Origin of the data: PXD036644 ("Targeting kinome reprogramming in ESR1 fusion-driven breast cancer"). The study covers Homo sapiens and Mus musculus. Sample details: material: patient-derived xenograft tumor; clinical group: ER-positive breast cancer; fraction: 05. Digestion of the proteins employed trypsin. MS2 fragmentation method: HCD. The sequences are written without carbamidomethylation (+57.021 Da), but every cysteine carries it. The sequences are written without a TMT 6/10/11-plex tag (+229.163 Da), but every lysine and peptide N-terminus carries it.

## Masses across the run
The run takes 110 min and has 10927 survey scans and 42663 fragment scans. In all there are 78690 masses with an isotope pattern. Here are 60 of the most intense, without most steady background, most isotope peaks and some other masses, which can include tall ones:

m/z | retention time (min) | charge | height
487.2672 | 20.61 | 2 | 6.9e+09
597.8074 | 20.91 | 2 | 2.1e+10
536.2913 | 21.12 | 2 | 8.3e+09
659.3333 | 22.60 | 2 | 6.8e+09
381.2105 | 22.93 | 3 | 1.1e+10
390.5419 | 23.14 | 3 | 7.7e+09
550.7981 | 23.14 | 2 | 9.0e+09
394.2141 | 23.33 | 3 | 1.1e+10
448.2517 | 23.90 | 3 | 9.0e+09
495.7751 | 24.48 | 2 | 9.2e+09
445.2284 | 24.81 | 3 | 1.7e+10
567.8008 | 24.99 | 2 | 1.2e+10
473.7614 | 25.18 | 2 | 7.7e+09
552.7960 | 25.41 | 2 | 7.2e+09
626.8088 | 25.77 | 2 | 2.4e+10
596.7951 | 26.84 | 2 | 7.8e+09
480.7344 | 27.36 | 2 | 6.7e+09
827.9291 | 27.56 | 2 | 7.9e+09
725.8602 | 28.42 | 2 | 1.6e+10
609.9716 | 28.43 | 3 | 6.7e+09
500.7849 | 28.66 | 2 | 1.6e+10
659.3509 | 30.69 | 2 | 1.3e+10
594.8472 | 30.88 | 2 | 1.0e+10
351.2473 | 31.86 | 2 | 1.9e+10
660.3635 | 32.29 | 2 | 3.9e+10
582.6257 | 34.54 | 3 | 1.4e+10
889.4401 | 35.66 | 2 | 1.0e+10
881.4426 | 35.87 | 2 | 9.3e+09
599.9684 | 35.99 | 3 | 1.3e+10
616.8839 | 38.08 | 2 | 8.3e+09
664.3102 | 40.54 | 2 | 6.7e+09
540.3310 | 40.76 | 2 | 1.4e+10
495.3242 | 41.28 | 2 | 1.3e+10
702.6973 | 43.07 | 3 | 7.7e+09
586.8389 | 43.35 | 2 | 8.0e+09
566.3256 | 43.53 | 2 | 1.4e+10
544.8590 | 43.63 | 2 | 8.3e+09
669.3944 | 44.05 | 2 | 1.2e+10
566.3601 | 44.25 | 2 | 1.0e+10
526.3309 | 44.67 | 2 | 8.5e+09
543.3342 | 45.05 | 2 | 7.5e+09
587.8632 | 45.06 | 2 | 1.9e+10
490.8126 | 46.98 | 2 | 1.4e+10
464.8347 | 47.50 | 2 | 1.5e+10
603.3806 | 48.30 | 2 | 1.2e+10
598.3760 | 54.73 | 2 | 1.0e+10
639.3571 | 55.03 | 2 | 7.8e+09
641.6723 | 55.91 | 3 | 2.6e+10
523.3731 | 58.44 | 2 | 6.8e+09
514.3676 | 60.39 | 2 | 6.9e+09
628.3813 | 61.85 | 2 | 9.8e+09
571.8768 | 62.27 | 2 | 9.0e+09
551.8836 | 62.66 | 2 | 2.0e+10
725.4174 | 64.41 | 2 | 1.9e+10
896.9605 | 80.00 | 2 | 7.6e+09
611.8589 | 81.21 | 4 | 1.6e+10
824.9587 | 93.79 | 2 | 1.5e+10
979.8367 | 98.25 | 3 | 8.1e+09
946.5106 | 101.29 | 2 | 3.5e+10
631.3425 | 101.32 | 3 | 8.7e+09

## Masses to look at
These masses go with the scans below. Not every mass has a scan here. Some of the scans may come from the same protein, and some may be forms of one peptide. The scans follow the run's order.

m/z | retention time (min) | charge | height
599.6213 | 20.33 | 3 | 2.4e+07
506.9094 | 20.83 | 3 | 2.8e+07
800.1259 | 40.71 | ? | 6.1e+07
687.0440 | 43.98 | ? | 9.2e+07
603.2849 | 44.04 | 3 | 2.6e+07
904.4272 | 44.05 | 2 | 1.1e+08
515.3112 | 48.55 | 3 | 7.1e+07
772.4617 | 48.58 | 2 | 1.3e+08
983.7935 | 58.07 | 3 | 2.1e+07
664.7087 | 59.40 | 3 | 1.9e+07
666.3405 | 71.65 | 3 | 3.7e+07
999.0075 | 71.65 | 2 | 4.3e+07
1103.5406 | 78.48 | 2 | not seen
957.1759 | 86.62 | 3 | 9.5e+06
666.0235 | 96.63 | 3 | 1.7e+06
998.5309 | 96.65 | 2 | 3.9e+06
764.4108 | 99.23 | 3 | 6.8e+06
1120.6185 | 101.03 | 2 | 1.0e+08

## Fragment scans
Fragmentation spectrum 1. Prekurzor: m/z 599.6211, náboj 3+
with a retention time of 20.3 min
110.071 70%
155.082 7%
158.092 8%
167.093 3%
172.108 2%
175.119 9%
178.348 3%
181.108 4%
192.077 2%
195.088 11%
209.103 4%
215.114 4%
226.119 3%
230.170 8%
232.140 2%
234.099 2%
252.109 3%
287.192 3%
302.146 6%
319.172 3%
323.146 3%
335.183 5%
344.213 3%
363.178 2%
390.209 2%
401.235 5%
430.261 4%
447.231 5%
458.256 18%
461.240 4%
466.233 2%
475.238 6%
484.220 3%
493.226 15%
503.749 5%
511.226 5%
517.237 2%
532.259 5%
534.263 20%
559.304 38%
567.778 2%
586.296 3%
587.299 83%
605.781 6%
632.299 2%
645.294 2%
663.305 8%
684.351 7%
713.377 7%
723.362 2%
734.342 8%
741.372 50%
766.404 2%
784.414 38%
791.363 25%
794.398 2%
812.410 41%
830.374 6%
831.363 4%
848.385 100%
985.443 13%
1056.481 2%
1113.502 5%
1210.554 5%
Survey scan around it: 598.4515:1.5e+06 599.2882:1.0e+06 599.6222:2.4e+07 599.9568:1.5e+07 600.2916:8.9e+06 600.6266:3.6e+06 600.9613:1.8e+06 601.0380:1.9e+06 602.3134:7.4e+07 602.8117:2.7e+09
Peak labels: {"y1": 175.12, "y2": 232.14, "y3": 319.17, "y4": 390.21, "y5": 447.23, "y6": 534.26, "y7": 663.31, "y8": 734.34, "y9": 791.36, "y10": 848.39, "y11": 985.44, "y11(2+)": 493.23, "y12": 1056.48, "y13": 1113.50, "y14": 1210.55, "y14(2+)": 605.78, "b1": 287.19, "b2": 344.21, "b3": 401.24, "b4": 458.26, "b5": 587.30, "b6": 684.35, "b7": 741.37, "b8": 812.41, "b9(2+)": 475.24, "b10(2+)": 503.75, "b11(2+)": 532.26, "b12(2+)": 567.78, "b13(2+)": 632.30, "y1-NH3": 158.09, "y2-NH3": 215.11, "y3-NH3": 302.15, "y6-NH3": 517.24, "y7-H2O": 645.29, "y10-H2O": 830.37, "y10-NH3": 831.36, "y11-H2O(2+)": 484.22, "b7-H2O": 723.36, "b8-H2O": 794.40, "b9-H2O(2+)": 466.23, "a4": 430.26, "a5": 559.30, "a7": 713.38, "a8": 784.41, "internal PG": 155.08, "internal HG-CO": 167.09, "internal AH-CO": 181.11, "internal HG": 195.09, "internal AH": 209.10, "internal PGA": 226.12, "internal HGG": 252.11, "internal GAHG": 323.15, "internal PGAH": 363.18, "imm. H": 110.07, "tag ion": 230.17}
Suggested sequence: GGGGEPGAHGGAESGASGR
Confidence: 99%
Source protein: Zinc finger protein 703 (ZNF703, Q9H7S9)

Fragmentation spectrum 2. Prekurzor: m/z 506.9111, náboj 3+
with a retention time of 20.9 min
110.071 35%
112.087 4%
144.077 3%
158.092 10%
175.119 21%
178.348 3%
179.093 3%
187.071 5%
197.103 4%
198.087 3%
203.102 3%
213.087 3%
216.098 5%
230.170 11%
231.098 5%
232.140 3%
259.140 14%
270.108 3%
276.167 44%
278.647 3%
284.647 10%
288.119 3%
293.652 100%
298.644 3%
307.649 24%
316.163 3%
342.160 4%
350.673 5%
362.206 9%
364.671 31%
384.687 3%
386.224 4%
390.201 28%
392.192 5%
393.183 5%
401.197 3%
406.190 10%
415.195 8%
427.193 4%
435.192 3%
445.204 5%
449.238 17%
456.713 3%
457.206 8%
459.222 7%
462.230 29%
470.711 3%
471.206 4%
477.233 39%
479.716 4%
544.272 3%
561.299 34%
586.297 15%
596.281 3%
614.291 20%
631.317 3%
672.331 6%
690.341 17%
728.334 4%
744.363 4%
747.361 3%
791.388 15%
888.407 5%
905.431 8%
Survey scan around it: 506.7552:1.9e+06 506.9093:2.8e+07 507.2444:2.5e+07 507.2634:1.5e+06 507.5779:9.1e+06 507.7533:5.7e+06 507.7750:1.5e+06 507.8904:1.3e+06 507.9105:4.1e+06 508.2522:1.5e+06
Peak labels: {"y1": 175.12, "y2": 276.17, "y4": 462.23, "y5": 561.30, "y6": 690.34, "y7": 791.39, "y8": 905.43, "b1": 390.20, "b2": 477.23, "b3": 614.29, "b3(2+)": 307.65, "b4": 728.33, "b4(2+)": 364.67, "b5(2+)": 415.20, "b6(2+)": 479.72, "y1-NH3": 158.09, "y2-NH3": 259.14, "y4-NH3": 445.20, "y5-NH3": 544.27, "y6-H2O": 672.33, "y8-NH3": 888.41, "b2-H2O": 459.22, "b3-H2O": 596.28, "b3-H2O(2+)": 298.64, "b5-H2O(2+)": 406.19, "b6-H2O(2+)": 470.71, "b6-NH3(2+)": 471.21, "a1": 362.21, "a2": 449.24, "a3": 586.30, "internal GE": 187.07, "internal NT-H2O": 198.09, "internal TE-CO": 203.10, "internal TE-H2O": 213.09, "internal NT": 216.10, "internal TE": 231.10, "internal GET-H2O": 270.11, "internal GET": 288.12, "imm. H": 110.07, "imm. R-NH3": 112.09, "tag ion": 230.17}
Suggested sequence: CSHNTEVGETR
Confidence: 99%
Source protein: HMG box transcription factor BBX (BBX, Q8WY36)

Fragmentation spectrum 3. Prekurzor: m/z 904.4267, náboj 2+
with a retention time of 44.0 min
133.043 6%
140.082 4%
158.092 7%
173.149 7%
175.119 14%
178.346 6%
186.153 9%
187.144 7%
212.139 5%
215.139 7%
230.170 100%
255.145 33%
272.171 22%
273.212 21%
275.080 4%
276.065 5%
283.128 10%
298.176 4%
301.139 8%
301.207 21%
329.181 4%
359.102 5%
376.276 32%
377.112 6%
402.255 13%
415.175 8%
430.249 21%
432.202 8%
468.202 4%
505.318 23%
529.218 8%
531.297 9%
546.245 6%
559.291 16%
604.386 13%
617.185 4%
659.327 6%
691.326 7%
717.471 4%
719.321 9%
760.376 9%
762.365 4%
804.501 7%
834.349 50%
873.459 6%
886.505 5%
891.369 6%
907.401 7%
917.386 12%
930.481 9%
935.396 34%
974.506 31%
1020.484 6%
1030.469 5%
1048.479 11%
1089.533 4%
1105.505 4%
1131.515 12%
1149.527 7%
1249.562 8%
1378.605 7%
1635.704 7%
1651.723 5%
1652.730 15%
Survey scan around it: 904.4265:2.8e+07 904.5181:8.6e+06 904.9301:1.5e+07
Peak labels: {"y1": 175.12, "y2": 272.17, "y3": 432.20, "y4": 546.25, "y5": 659.33, "y6": 760.38, "y7": 873.46, "y8": 974.51, "y9": 1089.53, "y10": 1249.56, "y11": 1378.61, "b1": 301.21, "b2": 430.25, "b3": 559.29, "b4": 719.32, "b5": 834.35, "b6": 935.40, "b7": 1048.48, "b8": 1149.53, "y1-NH3": 158.09, "y2-NH3": 255.15, "y3-NH3": 415.18, "y4-NH3": 529.22, "b6-H2O": 917.39, "b7-H2O": 1030.47, "b8-H2O": 1131.52, "a1": 273.21, "a2": 402.26, "a3": 531.30, "a4": 691.33, "a6": 907.40, "a7": 1020.48, "internal TI-CO": 187.14, "internal TI": 215.14, "internal NC": 275.08, "internal CD": 276.07, "internal TLN": 329.18, "internal CDT-H2O": 359.10, "internal CDT": 377.11, "imm. C(cam)": 133.04, "tag ion": 230.17}
Suggested sequence: AEECDTITLNCPR
Confidence: 99%
Source protein: Ectodysplasin-A receptor-associated adapter protein (EDARADD, Q8WWZ3)

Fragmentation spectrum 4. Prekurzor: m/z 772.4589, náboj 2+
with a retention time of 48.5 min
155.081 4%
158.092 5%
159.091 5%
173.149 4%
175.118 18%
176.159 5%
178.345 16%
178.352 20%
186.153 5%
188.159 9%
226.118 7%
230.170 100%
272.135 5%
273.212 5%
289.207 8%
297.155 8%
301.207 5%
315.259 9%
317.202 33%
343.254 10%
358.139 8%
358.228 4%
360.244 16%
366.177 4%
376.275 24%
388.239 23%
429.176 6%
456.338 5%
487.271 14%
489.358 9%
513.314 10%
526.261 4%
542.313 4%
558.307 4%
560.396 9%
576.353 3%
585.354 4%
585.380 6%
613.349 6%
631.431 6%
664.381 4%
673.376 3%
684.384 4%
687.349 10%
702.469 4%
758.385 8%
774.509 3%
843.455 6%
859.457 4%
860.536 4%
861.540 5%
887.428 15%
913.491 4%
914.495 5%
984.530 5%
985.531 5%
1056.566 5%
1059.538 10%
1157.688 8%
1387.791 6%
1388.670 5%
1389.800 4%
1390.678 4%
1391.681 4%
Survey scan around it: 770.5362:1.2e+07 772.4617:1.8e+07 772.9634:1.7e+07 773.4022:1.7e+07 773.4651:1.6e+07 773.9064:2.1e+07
Peak labels: {"y1": 376.28, "y2": 489.36, "y3": 560.40, "y4": 631.43, "y5": 702.47, "y7": 860.54, "b1": 317.20, "b2": 388.24, "b4": 542.31, "b5": 613.35, "b6": 684.38, "b9": 913.49, "b10": 984.53, "a1": 289.21, "a2": 360.24, "a5": 585.35, "internal APG": 226.12, "internal APGA": 297.16, "tag ion": 230.17, "b10+i": 985.53}
Suggested sequence: SAPGAASAAAALK
Confidence: 99%
Source protein: Zinc finger protein 703 (ZNF703, Q9H7S9)

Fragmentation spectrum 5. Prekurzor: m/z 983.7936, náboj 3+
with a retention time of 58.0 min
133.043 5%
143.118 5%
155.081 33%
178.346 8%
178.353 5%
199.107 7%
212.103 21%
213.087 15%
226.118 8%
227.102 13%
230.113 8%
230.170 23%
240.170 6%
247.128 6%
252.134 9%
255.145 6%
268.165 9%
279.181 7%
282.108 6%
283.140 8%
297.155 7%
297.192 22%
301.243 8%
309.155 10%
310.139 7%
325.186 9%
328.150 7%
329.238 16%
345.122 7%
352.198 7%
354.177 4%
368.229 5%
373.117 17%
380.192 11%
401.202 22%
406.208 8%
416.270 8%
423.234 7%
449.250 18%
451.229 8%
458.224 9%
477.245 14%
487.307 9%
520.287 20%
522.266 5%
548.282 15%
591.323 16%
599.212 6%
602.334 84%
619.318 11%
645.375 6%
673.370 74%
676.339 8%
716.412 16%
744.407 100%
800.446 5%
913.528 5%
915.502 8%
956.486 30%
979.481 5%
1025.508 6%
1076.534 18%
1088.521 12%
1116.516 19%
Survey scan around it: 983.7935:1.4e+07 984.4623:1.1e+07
Peak labels: {"y2": 247.13, "y4": 401.20, "y5": 458.22, "y12": 979.48, "y13": 1076.53, "b1": 329.24, "b2": 416.27, "b3": 487.31, "b4": 602.33, "b5": 673.37, "b6": 744.41, "b8": 956.49, "b9": 1116.52, "a1": 301.24, "a5": 645.38, "a6": 716.41, "a9": 1088.52, "internal PG": 155.08, "internal TP": 199.11, "internal GPG": 212.10, "internal PD": 213.09, "internal PGA": 226.12, "internal PE": 227.10, "internal QT": 230.11, "internal PPG": 252.13, "internal PGI": 268.17, "internal GPGA": 283.14, "internal PGAA": 297.16, "internal PGPG": 309.16, "internal PET-H2O": 310.14, "internal GPGI": 325.19, "internal PET": 328.15, "internal PDC": 373.12, "internal PGPGA": 380.19, "internal PPGPG": 406.21, "internal PGPGAA": 451.23, "internal PPGPGA": 477.25, "internal PDCPE": 599.21, "imm. C(cam)": 133.04, "tag ion": 230.17}
Suggested sequence: VSADAAPDCPETSNQTPPGPGAAAGPGID
Confidence: 90%
Source protein: tRNA (guanine(26)-N(2))-dimethyltransferase (TRMT1, Q9NXH9)

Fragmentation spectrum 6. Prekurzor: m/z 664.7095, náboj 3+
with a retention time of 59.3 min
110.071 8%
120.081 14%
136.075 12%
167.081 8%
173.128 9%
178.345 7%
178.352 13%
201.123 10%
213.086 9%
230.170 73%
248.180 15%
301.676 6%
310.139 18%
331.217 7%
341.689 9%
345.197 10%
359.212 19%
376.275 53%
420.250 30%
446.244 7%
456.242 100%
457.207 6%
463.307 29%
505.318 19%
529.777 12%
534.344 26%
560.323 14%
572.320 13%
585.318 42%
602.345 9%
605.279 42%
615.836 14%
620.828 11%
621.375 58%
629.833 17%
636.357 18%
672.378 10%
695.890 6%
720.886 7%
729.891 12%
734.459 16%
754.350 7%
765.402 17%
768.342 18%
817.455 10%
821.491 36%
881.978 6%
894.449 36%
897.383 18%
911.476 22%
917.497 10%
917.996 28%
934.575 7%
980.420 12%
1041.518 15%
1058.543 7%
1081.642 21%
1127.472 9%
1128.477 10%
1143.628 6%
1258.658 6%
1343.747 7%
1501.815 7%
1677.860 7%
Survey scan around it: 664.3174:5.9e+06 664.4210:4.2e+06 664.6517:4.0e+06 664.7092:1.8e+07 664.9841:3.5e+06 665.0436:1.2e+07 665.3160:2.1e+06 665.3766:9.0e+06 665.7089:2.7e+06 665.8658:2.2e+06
Peak labels: {"y1": 376.28, "y2": 463.31, "y3": 534.34, "y4": 621.38, "y5": 734.46, "y6": 821.49, "y7": 934.58, "y8": 1081.64, "y11(2+)": 695.89, "y13(2+)": 817.46, "b1": 359.21, "b2": 446.24, "b3": 602.35, "b3(2+)": 301.68, "b6": 911.48, "b6(2+)": 456.24, "b7": 1058.54, "b7(2+)": 529.78, "b9": 1258.66, "b9(2+)": 629.83, "b11(2+)": 729.89, "b12(2+)": 765.40, "b3-NH3": 585.32, "b4-NH3(2+)": 341.69, "b6-NH3": 894.45, "b7-NH3": 1041.52, "b9-H2O(2+)": 620.83, "b11-H2O(2+)": 720.89, "a1": 331.22, "internal IS-CO": 173.13, "internal IS": 201.12, "internal PD": 213.09, "internal PPD": 310.14, "internal PPDF": 457.21, "imm. F": 120.08, "tag ion": 230.17}
Suggested sequence: ESRPPDFISISASK
Confidence: 80%
Not ruled out: ESRPPDFLSISASK (prob. 15%)
The I/L forms fit the peaks equally well.
Source protein: HMG box transcription factor BBX (BBX, Q8WY36)

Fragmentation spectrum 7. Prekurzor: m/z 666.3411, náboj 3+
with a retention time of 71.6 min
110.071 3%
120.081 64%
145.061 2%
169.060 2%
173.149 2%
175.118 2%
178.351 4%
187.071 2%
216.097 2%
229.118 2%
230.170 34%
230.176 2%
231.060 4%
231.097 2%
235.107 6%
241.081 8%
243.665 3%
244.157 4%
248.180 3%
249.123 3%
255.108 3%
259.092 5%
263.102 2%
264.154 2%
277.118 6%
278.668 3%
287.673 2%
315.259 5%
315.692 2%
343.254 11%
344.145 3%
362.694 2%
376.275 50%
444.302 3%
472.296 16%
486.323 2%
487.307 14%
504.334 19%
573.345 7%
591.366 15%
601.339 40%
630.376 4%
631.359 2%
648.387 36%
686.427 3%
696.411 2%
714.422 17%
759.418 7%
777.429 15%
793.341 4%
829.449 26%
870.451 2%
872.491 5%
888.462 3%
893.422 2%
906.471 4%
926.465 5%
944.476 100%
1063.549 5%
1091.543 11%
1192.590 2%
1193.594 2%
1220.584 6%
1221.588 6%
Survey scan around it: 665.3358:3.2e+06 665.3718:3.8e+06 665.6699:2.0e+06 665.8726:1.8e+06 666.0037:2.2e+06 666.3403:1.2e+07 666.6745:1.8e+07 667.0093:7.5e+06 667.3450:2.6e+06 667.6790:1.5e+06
Peak labels: {"y1": 376.28, "y2": 504.33, "y3": 591.37, "y4": 648.39, "y5": 777.43, "y6": 906.47, "b1": 343.25, "b2": 472.30, "b3": 601.34, "b4": 714.42, "b5": 829.45, "b6": 944.48, "b7": 1091.54, "b8": 1220.58, "y2-H2O": 486.32, "y2-NH3": 487.31, "y2-NH3(2+)": 244.16, "y3-NH3(2+)": 287.67, "y4-H2O": 630.38, "y4-NH3": 631.36, "y4-H2O(2+)": 315.69, "y5-H2O": 759.42, "y6-H2O": 888.46, "b4-H2O": 696.41, "b6-H2O": 926.47, "a1": 315.26, "a2": 444.30, "a3": 573.35, "a4": 686.43, "a7": 1063.55, "a8": 1192.59, "internal GS": 145.06, "internal EG-H2O": 169.06, "internal EG": 187.07, "internal SQ": 216.10, "internal LD": 229.12, "internal DD": 231.06, "internal EE-CO": 231.10, "internal DF-CO": 235.11, "internal EE-H2O": 241.08, "internal FE-CO": 249.12, "internal EE": 259.09, "internal DF": 263.10, "internal FE": 277.12, "internal LDD": 344.15, "imm. F": 120.08, "tag ion": 230.17, "a8+i": 1193.59, "b8+i": 1221.59}
Suggested sequence: LEELDDFEEGSQK
Confidence: 99%
Source protein: VPS35 endosomal protein-sorting factor-like (VPS35L, Q7Z3J2)

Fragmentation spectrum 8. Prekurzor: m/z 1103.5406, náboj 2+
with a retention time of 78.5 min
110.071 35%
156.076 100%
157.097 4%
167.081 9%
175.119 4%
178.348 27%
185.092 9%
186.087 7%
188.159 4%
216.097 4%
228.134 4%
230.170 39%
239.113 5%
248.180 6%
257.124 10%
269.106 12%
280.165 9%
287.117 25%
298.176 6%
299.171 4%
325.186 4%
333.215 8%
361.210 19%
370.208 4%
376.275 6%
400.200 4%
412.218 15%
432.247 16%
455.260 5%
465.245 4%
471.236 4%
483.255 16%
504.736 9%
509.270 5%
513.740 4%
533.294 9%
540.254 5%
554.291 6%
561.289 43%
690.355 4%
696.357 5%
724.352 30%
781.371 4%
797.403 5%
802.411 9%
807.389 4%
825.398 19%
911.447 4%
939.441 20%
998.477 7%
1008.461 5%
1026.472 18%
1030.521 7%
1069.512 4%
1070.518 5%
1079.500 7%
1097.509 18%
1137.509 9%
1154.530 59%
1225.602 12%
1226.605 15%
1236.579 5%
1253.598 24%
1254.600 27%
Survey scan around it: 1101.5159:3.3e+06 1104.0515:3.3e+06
Peak labels: {"y1": 156.08, "y2": 287.12, "y3": 400.20, "y4": 471.24, "b1": 361.21, "b2": 432.25, "b3": 561.29, "b4": 724.35, "b5": 825.40, "b6": 939.44, "b7": 1026.47, "b8": 1097.51, "b9": 1154.53, "b10": 1253.60, "y2-H2O": 269.11, "b5-H2O": 807.39, "b7-H2O": 1008.46, "b8-H2O": 1079.50, "b9-NH3": 1137.51, "b10-NH3": 1236.58, "a1": 333.22, "a3": 533.29, "a4": 696.36, "a5": 797.40, "a6": 911.45, "a7": 998.48, "a8": 1069.51, "a10": 1225.60, "internal GV": 157.10, "internal PS-H2O": 167.08, "internal PS": 185.09, "internal NA": 186.09, "internal TN": 216.10, "internal LN": 228.13, "internal NAA": 257.12, "internal PSL-H2O": 280.17, "internal PSL": 298.18, "internal LNA": 299.17, "internal AGVP": 325.19, "internal LNAA": 370.21, "internal PSLN": 412.22, "internal PSLNA": 483.26, "internal PSLNAA": 554.29, "imm. H": 110.07, "tag ion": 230.17, "a8+i": 1070.52, "a10+i": 1226.61, "b10+i": 1254.60}
Suggested sequence: MAEYTNSAGVPSLNAALMH
Confidence: 99%
Source protein: Golgi SNAP receptor complex member 1 (GOSR1, O95249)

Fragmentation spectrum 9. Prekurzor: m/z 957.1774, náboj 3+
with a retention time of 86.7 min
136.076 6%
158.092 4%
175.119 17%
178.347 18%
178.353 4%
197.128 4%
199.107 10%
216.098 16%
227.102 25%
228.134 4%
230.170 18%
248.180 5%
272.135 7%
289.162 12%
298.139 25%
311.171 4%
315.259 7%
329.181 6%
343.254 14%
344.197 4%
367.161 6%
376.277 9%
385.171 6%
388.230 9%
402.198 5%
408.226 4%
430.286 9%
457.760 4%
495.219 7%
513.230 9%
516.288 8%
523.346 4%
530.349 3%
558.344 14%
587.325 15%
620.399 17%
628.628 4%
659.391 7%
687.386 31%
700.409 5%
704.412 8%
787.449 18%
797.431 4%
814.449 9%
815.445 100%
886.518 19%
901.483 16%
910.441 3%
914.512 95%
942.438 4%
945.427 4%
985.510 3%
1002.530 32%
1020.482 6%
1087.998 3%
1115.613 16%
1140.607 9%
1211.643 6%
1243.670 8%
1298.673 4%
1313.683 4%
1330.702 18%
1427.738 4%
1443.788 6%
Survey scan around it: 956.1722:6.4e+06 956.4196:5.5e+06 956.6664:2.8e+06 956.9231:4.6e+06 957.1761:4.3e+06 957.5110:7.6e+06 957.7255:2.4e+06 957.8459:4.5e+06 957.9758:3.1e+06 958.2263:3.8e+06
Peak labels: {"y1": 175.12, "y2": 289.16, "y3": 388.23, "y4": 516.29, "y5": 587.33, "y6": 700.41, "y7": 814.45, "y8": 901.48, "y9": 1002.53, "y10": 1115.61, "y11": 1243.67, "y12": 1330.70, "y13": 1443.79, "b1": 343.25, "b2": 430.29, "b3": 558.34, "b4": 687.39, "b5": 815.45, "b6": 914.51, "b8": 1140.61, "b9": 1211.64, "b10": 1298.67, "y1-NH3": 158.09, "y2-NH3": 272.14, "y9-NH3": 985.51, "y12-NH3": 1313.68, "b5-H2O": 797.43, "a1": 315.26, "a3": 530.35, "a4": 659.39, "a5": 787.45, "a6": 886.52, "internal VP": 197.13, "internal PE-CO": 199.11, "internal SQ": 216.10, "internal PE": 227.10, "internal QV": 228.13, "internal PEA": 298.14, "internal SQL-H2O": 311.17, "internal SQL": 329.18, "internal PEAS": 385.17, "internal PEASQ": 513.23, "tag ion": 230.17}
Suggested sequence: ISQEQVPEASQLSQLTSNLAQVNR
Confidence: 99%
Source protein: Zinc finger and BTB domain-containing protein 2 (ZBTB2, Q8N680)

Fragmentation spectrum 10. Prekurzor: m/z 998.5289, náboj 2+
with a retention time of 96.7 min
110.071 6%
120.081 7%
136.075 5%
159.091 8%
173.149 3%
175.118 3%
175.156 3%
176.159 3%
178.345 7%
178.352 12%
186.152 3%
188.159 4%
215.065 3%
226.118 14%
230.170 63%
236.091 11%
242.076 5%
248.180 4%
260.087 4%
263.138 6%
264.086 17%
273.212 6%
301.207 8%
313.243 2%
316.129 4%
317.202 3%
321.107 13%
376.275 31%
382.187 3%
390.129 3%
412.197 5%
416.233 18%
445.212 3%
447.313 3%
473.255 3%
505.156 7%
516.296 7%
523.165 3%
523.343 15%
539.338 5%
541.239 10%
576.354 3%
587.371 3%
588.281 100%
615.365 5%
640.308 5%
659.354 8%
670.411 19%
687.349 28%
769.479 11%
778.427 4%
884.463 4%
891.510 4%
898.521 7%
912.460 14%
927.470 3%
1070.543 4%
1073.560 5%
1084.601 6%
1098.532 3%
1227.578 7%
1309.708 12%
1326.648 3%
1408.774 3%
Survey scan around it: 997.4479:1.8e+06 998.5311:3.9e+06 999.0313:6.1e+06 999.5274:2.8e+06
Peak labels: {"y1": 376.28, "y2": 523.34, "y3": 670.41, "y4": 769.48, "y5": 898.52, "y6": 1084.60, "y8": 1309.71, "y9": 1408.77, "b1": 301.21, "b2": 416.23, "b3": 473.26, "b4": 588.28, "b5": 687.35, "b7": 912.46, "b8": 1098.53, "b9": 1227.58, "b10": 1326.65, "a1": 273.21, "a5": 659.35, "a7": 884.46, "a8": 1070.54, "internal PQ": 226.12, "internal WE": 316.13, "internal PQW": 412.20, "internal PQWE": 541.24, "internal PQWEV": 640.31, "imm. F": 120.08, "imm. W": 159.09, "tag ion": 230.17}
Suggested sequence: ADGDVPQWEVFFK
Confidence: 99%
Source protein: Protein artemis (DCLRE1C, Q96SD1)

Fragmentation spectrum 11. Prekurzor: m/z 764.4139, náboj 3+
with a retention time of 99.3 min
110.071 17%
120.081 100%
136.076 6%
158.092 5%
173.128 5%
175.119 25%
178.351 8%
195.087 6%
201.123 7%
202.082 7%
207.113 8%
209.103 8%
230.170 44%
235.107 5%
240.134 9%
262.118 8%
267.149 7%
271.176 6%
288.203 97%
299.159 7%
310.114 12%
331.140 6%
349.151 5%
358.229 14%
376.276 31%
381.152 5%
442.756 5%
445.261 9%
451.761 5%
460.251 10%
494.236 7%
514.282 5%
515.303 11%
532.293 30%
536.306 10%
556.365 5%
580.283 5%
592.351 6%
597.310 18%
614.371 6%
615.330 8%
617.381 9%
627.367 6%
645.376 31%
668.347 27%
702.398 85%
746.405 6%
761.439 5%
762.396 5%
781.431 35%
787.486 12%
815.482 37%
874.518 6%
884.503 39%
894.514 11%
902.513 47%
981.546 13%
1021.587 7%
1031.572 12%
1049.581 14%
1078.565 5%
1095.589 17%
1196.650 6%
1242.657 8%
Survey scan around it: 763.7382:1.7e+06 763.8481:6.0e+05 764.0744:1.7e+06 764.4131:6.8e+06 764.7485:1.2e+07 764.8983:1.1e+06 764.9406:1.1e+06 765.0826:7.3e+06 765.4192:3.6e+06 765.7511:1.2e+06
Peak labels: {"y1": 175.12, "y2": 288.20, "y4": 460.25, "y5": 597.31, "y5(2+)": 299.16, "y6": 668.35, "y7": 781.43, "y8": 894.51, "y9": 981.55, "y10": 1095.59, "y11": 1242.66, "b1": 358.23, "b2": 445.26, "b3": 532.29, "b4": 645.38, "b5": 702.40, "b6": 815.48, "b7": 902.51, "b8": 1049.58, "b9": 1196.65, "y1-NH3": 158.09, "y2-NH3": 271.18, "y5-NH3": 580.28, "y10-NH3": 1078.57, "b3-H2O": 514.28, "b4-H2O": 627.37, "b7-H2O": 884.50, "b8-H2O": 1031.57, "a4": 617.38, "a6": 787.49, "a7": 874.52, "a8": 1021.59, "internal SL-CO": 173.13, "internal HG": 195.09, "internal SL": 201.12, "internal NS": 202.08, "internal SF-CO": 207.11, "internal AH": 209.10, "internal SF": 235.11, "internal FN": 262.12, "internal HGD": 310.11, "internal FNS-H2O": 331.14, "internal FNS": 349.15, "internal AHGD": 381.15, "imm. H": 110.07, "imm. F": 120.08, "tag ion": 230.17}
Suggested sequence: QSSLGLSFFNSILAHGDLR
Confidence: 99%
Source protein: VPS35 endosomal protein-sorting factor-like (VPS35L, Q7Z3J2)

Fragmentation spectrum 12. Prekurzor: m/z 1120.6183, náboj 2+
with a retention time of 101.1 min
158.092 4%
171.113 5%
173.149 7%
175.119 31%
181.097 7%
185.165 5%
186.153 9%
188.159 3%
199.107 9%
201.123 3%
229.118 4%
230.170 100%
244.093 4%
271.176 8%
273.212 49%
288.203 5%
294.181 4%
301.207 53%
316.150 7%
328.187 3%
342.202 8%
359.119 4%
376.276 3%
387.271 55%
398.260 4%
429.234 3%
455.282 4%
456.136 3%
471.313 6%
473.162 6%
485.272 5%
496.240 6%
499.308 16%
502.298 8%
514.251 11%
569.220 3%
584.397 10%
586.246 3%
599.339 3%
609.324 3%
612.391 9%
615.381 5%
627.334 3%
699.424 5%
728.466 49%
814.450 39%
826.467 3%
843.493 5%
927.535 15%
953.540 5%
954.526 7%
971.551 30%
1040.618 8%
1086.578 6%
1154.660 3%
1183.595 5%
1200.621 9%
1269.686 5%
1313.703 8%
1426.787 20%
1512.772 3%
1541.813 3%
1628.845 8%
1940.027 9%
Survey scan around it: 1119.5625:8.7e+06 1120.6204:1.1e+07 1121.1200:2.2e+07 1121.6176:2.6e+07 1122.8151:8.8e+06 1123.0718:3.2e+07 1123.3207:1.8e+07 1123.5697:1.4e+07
Peak labels: {"y1": 175.12, "y2": 288.20, "y3": 387.27, "y4": 502.30, "y5": 615.38, "y6": 728.47, "y7": 843.49, "y8": 971.55, "y9": 1086.58, "y10": 1200.62, "y11": 1313.70, "y12": 1426.79, "y13": 1541.81, "y14": 1628.85, "y17": 1940.03, "b1": 301.21, "b2": 398.26, "b3": 499.31, "b4": 612.39, "b5": 699.42, "b6": 814.45, "b7": 927.54, "b8": 1040.62, "b9": 1154.66, "b10": 1269.69, "b12": 1512.77, "y1-NH3": 158.09, "y2-NH3": 271.18, "y4-NH3": 485.27, "y7-NH3": 826.47, "y8-H2O": 953.54, "y8-NH3": 954.53, "y10-NH3": 1183.60, "a1": 273.21, "a3": 471.31, "a4": 584.40, "internal PT-CO": 171.11, "internal PT-H2O": 181.10, "internal PT": 199.11, "internal IS": 201.12, "internal DL": 229.12, "internal DQ": 244.09, "internal ISD": 316.15, "internal LDV": 328.19, "internal DLL": 342.20, "internal DQD": 359.12, "internal ISDL": 429.23, "internal NDQD": 473.16, "internal PTISD": 514.25, "internal PTISDL": 627.33, "tag ion": 230.17}
Suggested sequence: APTISDLLNDQDLLDVIR
Confidence: 99%
Source protein: Ectodysplasin-A receptor-associated adapter protein (EDARADD, Q8WWZ3)

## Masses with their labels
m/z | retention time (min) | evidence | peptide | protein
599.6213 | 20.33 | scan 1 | GGGGEPGAHGGAESGASGR | ZNF703
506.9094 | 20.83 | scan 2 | CSHNTEVGETR | BBX
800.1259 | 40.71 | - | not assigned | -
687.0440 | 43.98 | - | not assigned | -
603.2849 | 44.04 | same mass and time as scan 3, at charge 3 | AEECDTITLNCPR | EDARADD
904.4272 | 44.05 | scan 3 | AEECDTITLNCPR | EDARADD
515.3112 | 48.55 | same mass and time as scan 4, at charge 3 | SAPGAASAAAALK | ZNF703
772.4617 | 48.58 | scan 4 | SAPGAASAAAALK | ZNF703
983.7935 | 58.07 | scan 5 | VSADAAPDCPETSNQTPPGPGAAAGPGID | TRMT1
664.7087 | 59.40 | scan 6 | ESRPPDFISISASK (I or L uncertain) | BBX
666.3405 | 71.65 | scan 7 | LEELDDFEEGSQK | VPS35L
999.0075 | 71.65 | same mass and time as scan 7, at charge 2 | LEELDDFEEGSQK | VPS35L
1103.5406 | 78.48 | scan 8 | MAEYTNSAGVPSLNAALMH | GOSR1
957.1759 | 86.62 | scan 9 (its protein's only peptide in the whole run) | ISQEQVPEASQLSQLTSNLAQVNR | ZBTB2 (rests on one peptide)
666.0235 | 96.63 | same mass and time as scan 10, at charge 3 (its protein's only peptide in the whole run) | ADGDVPQWEVFFK | DCLRE1C (rests on one peptide)
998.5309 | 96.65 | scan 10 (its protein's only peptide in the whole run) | ADGDVPQWEVFFK | DCLRE1C (rests on one peptide)
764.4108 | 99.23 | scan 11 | QSSLGLSFFNSILAHGDLR | VPS35L
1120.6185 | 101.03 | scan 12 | APTISDLLNDQDLLDVIR | EDARADD

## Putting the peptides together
- Scans 1 and 4: 2 peptides of Zinc finger protein 703 (ZNF703, Q9H7S9). These scans cover residues 129-141 and 261-279 of its 590 residues.
- Scans 2 and 6: 2 peptides of HMG box transcription factor BBX (BBX, Q8WY36). These scans cover residues 549-562 and 874-884 of its 941 residues.
- Scans 3 and 12: 2 peptides of Ectodysplasin-A receptor-associated adapter protein (EDARADD, Q8WWZ3). These scans cover residues 54-66 and 109-126 of its 215 residues.
- Scans 7 and 11: 2 peptides of VPS35 endosomal protein-sorting factor-like (VPS35L, Q7Z3J2). These scans cover residues 162-174 and 887-905 of its 963 residues.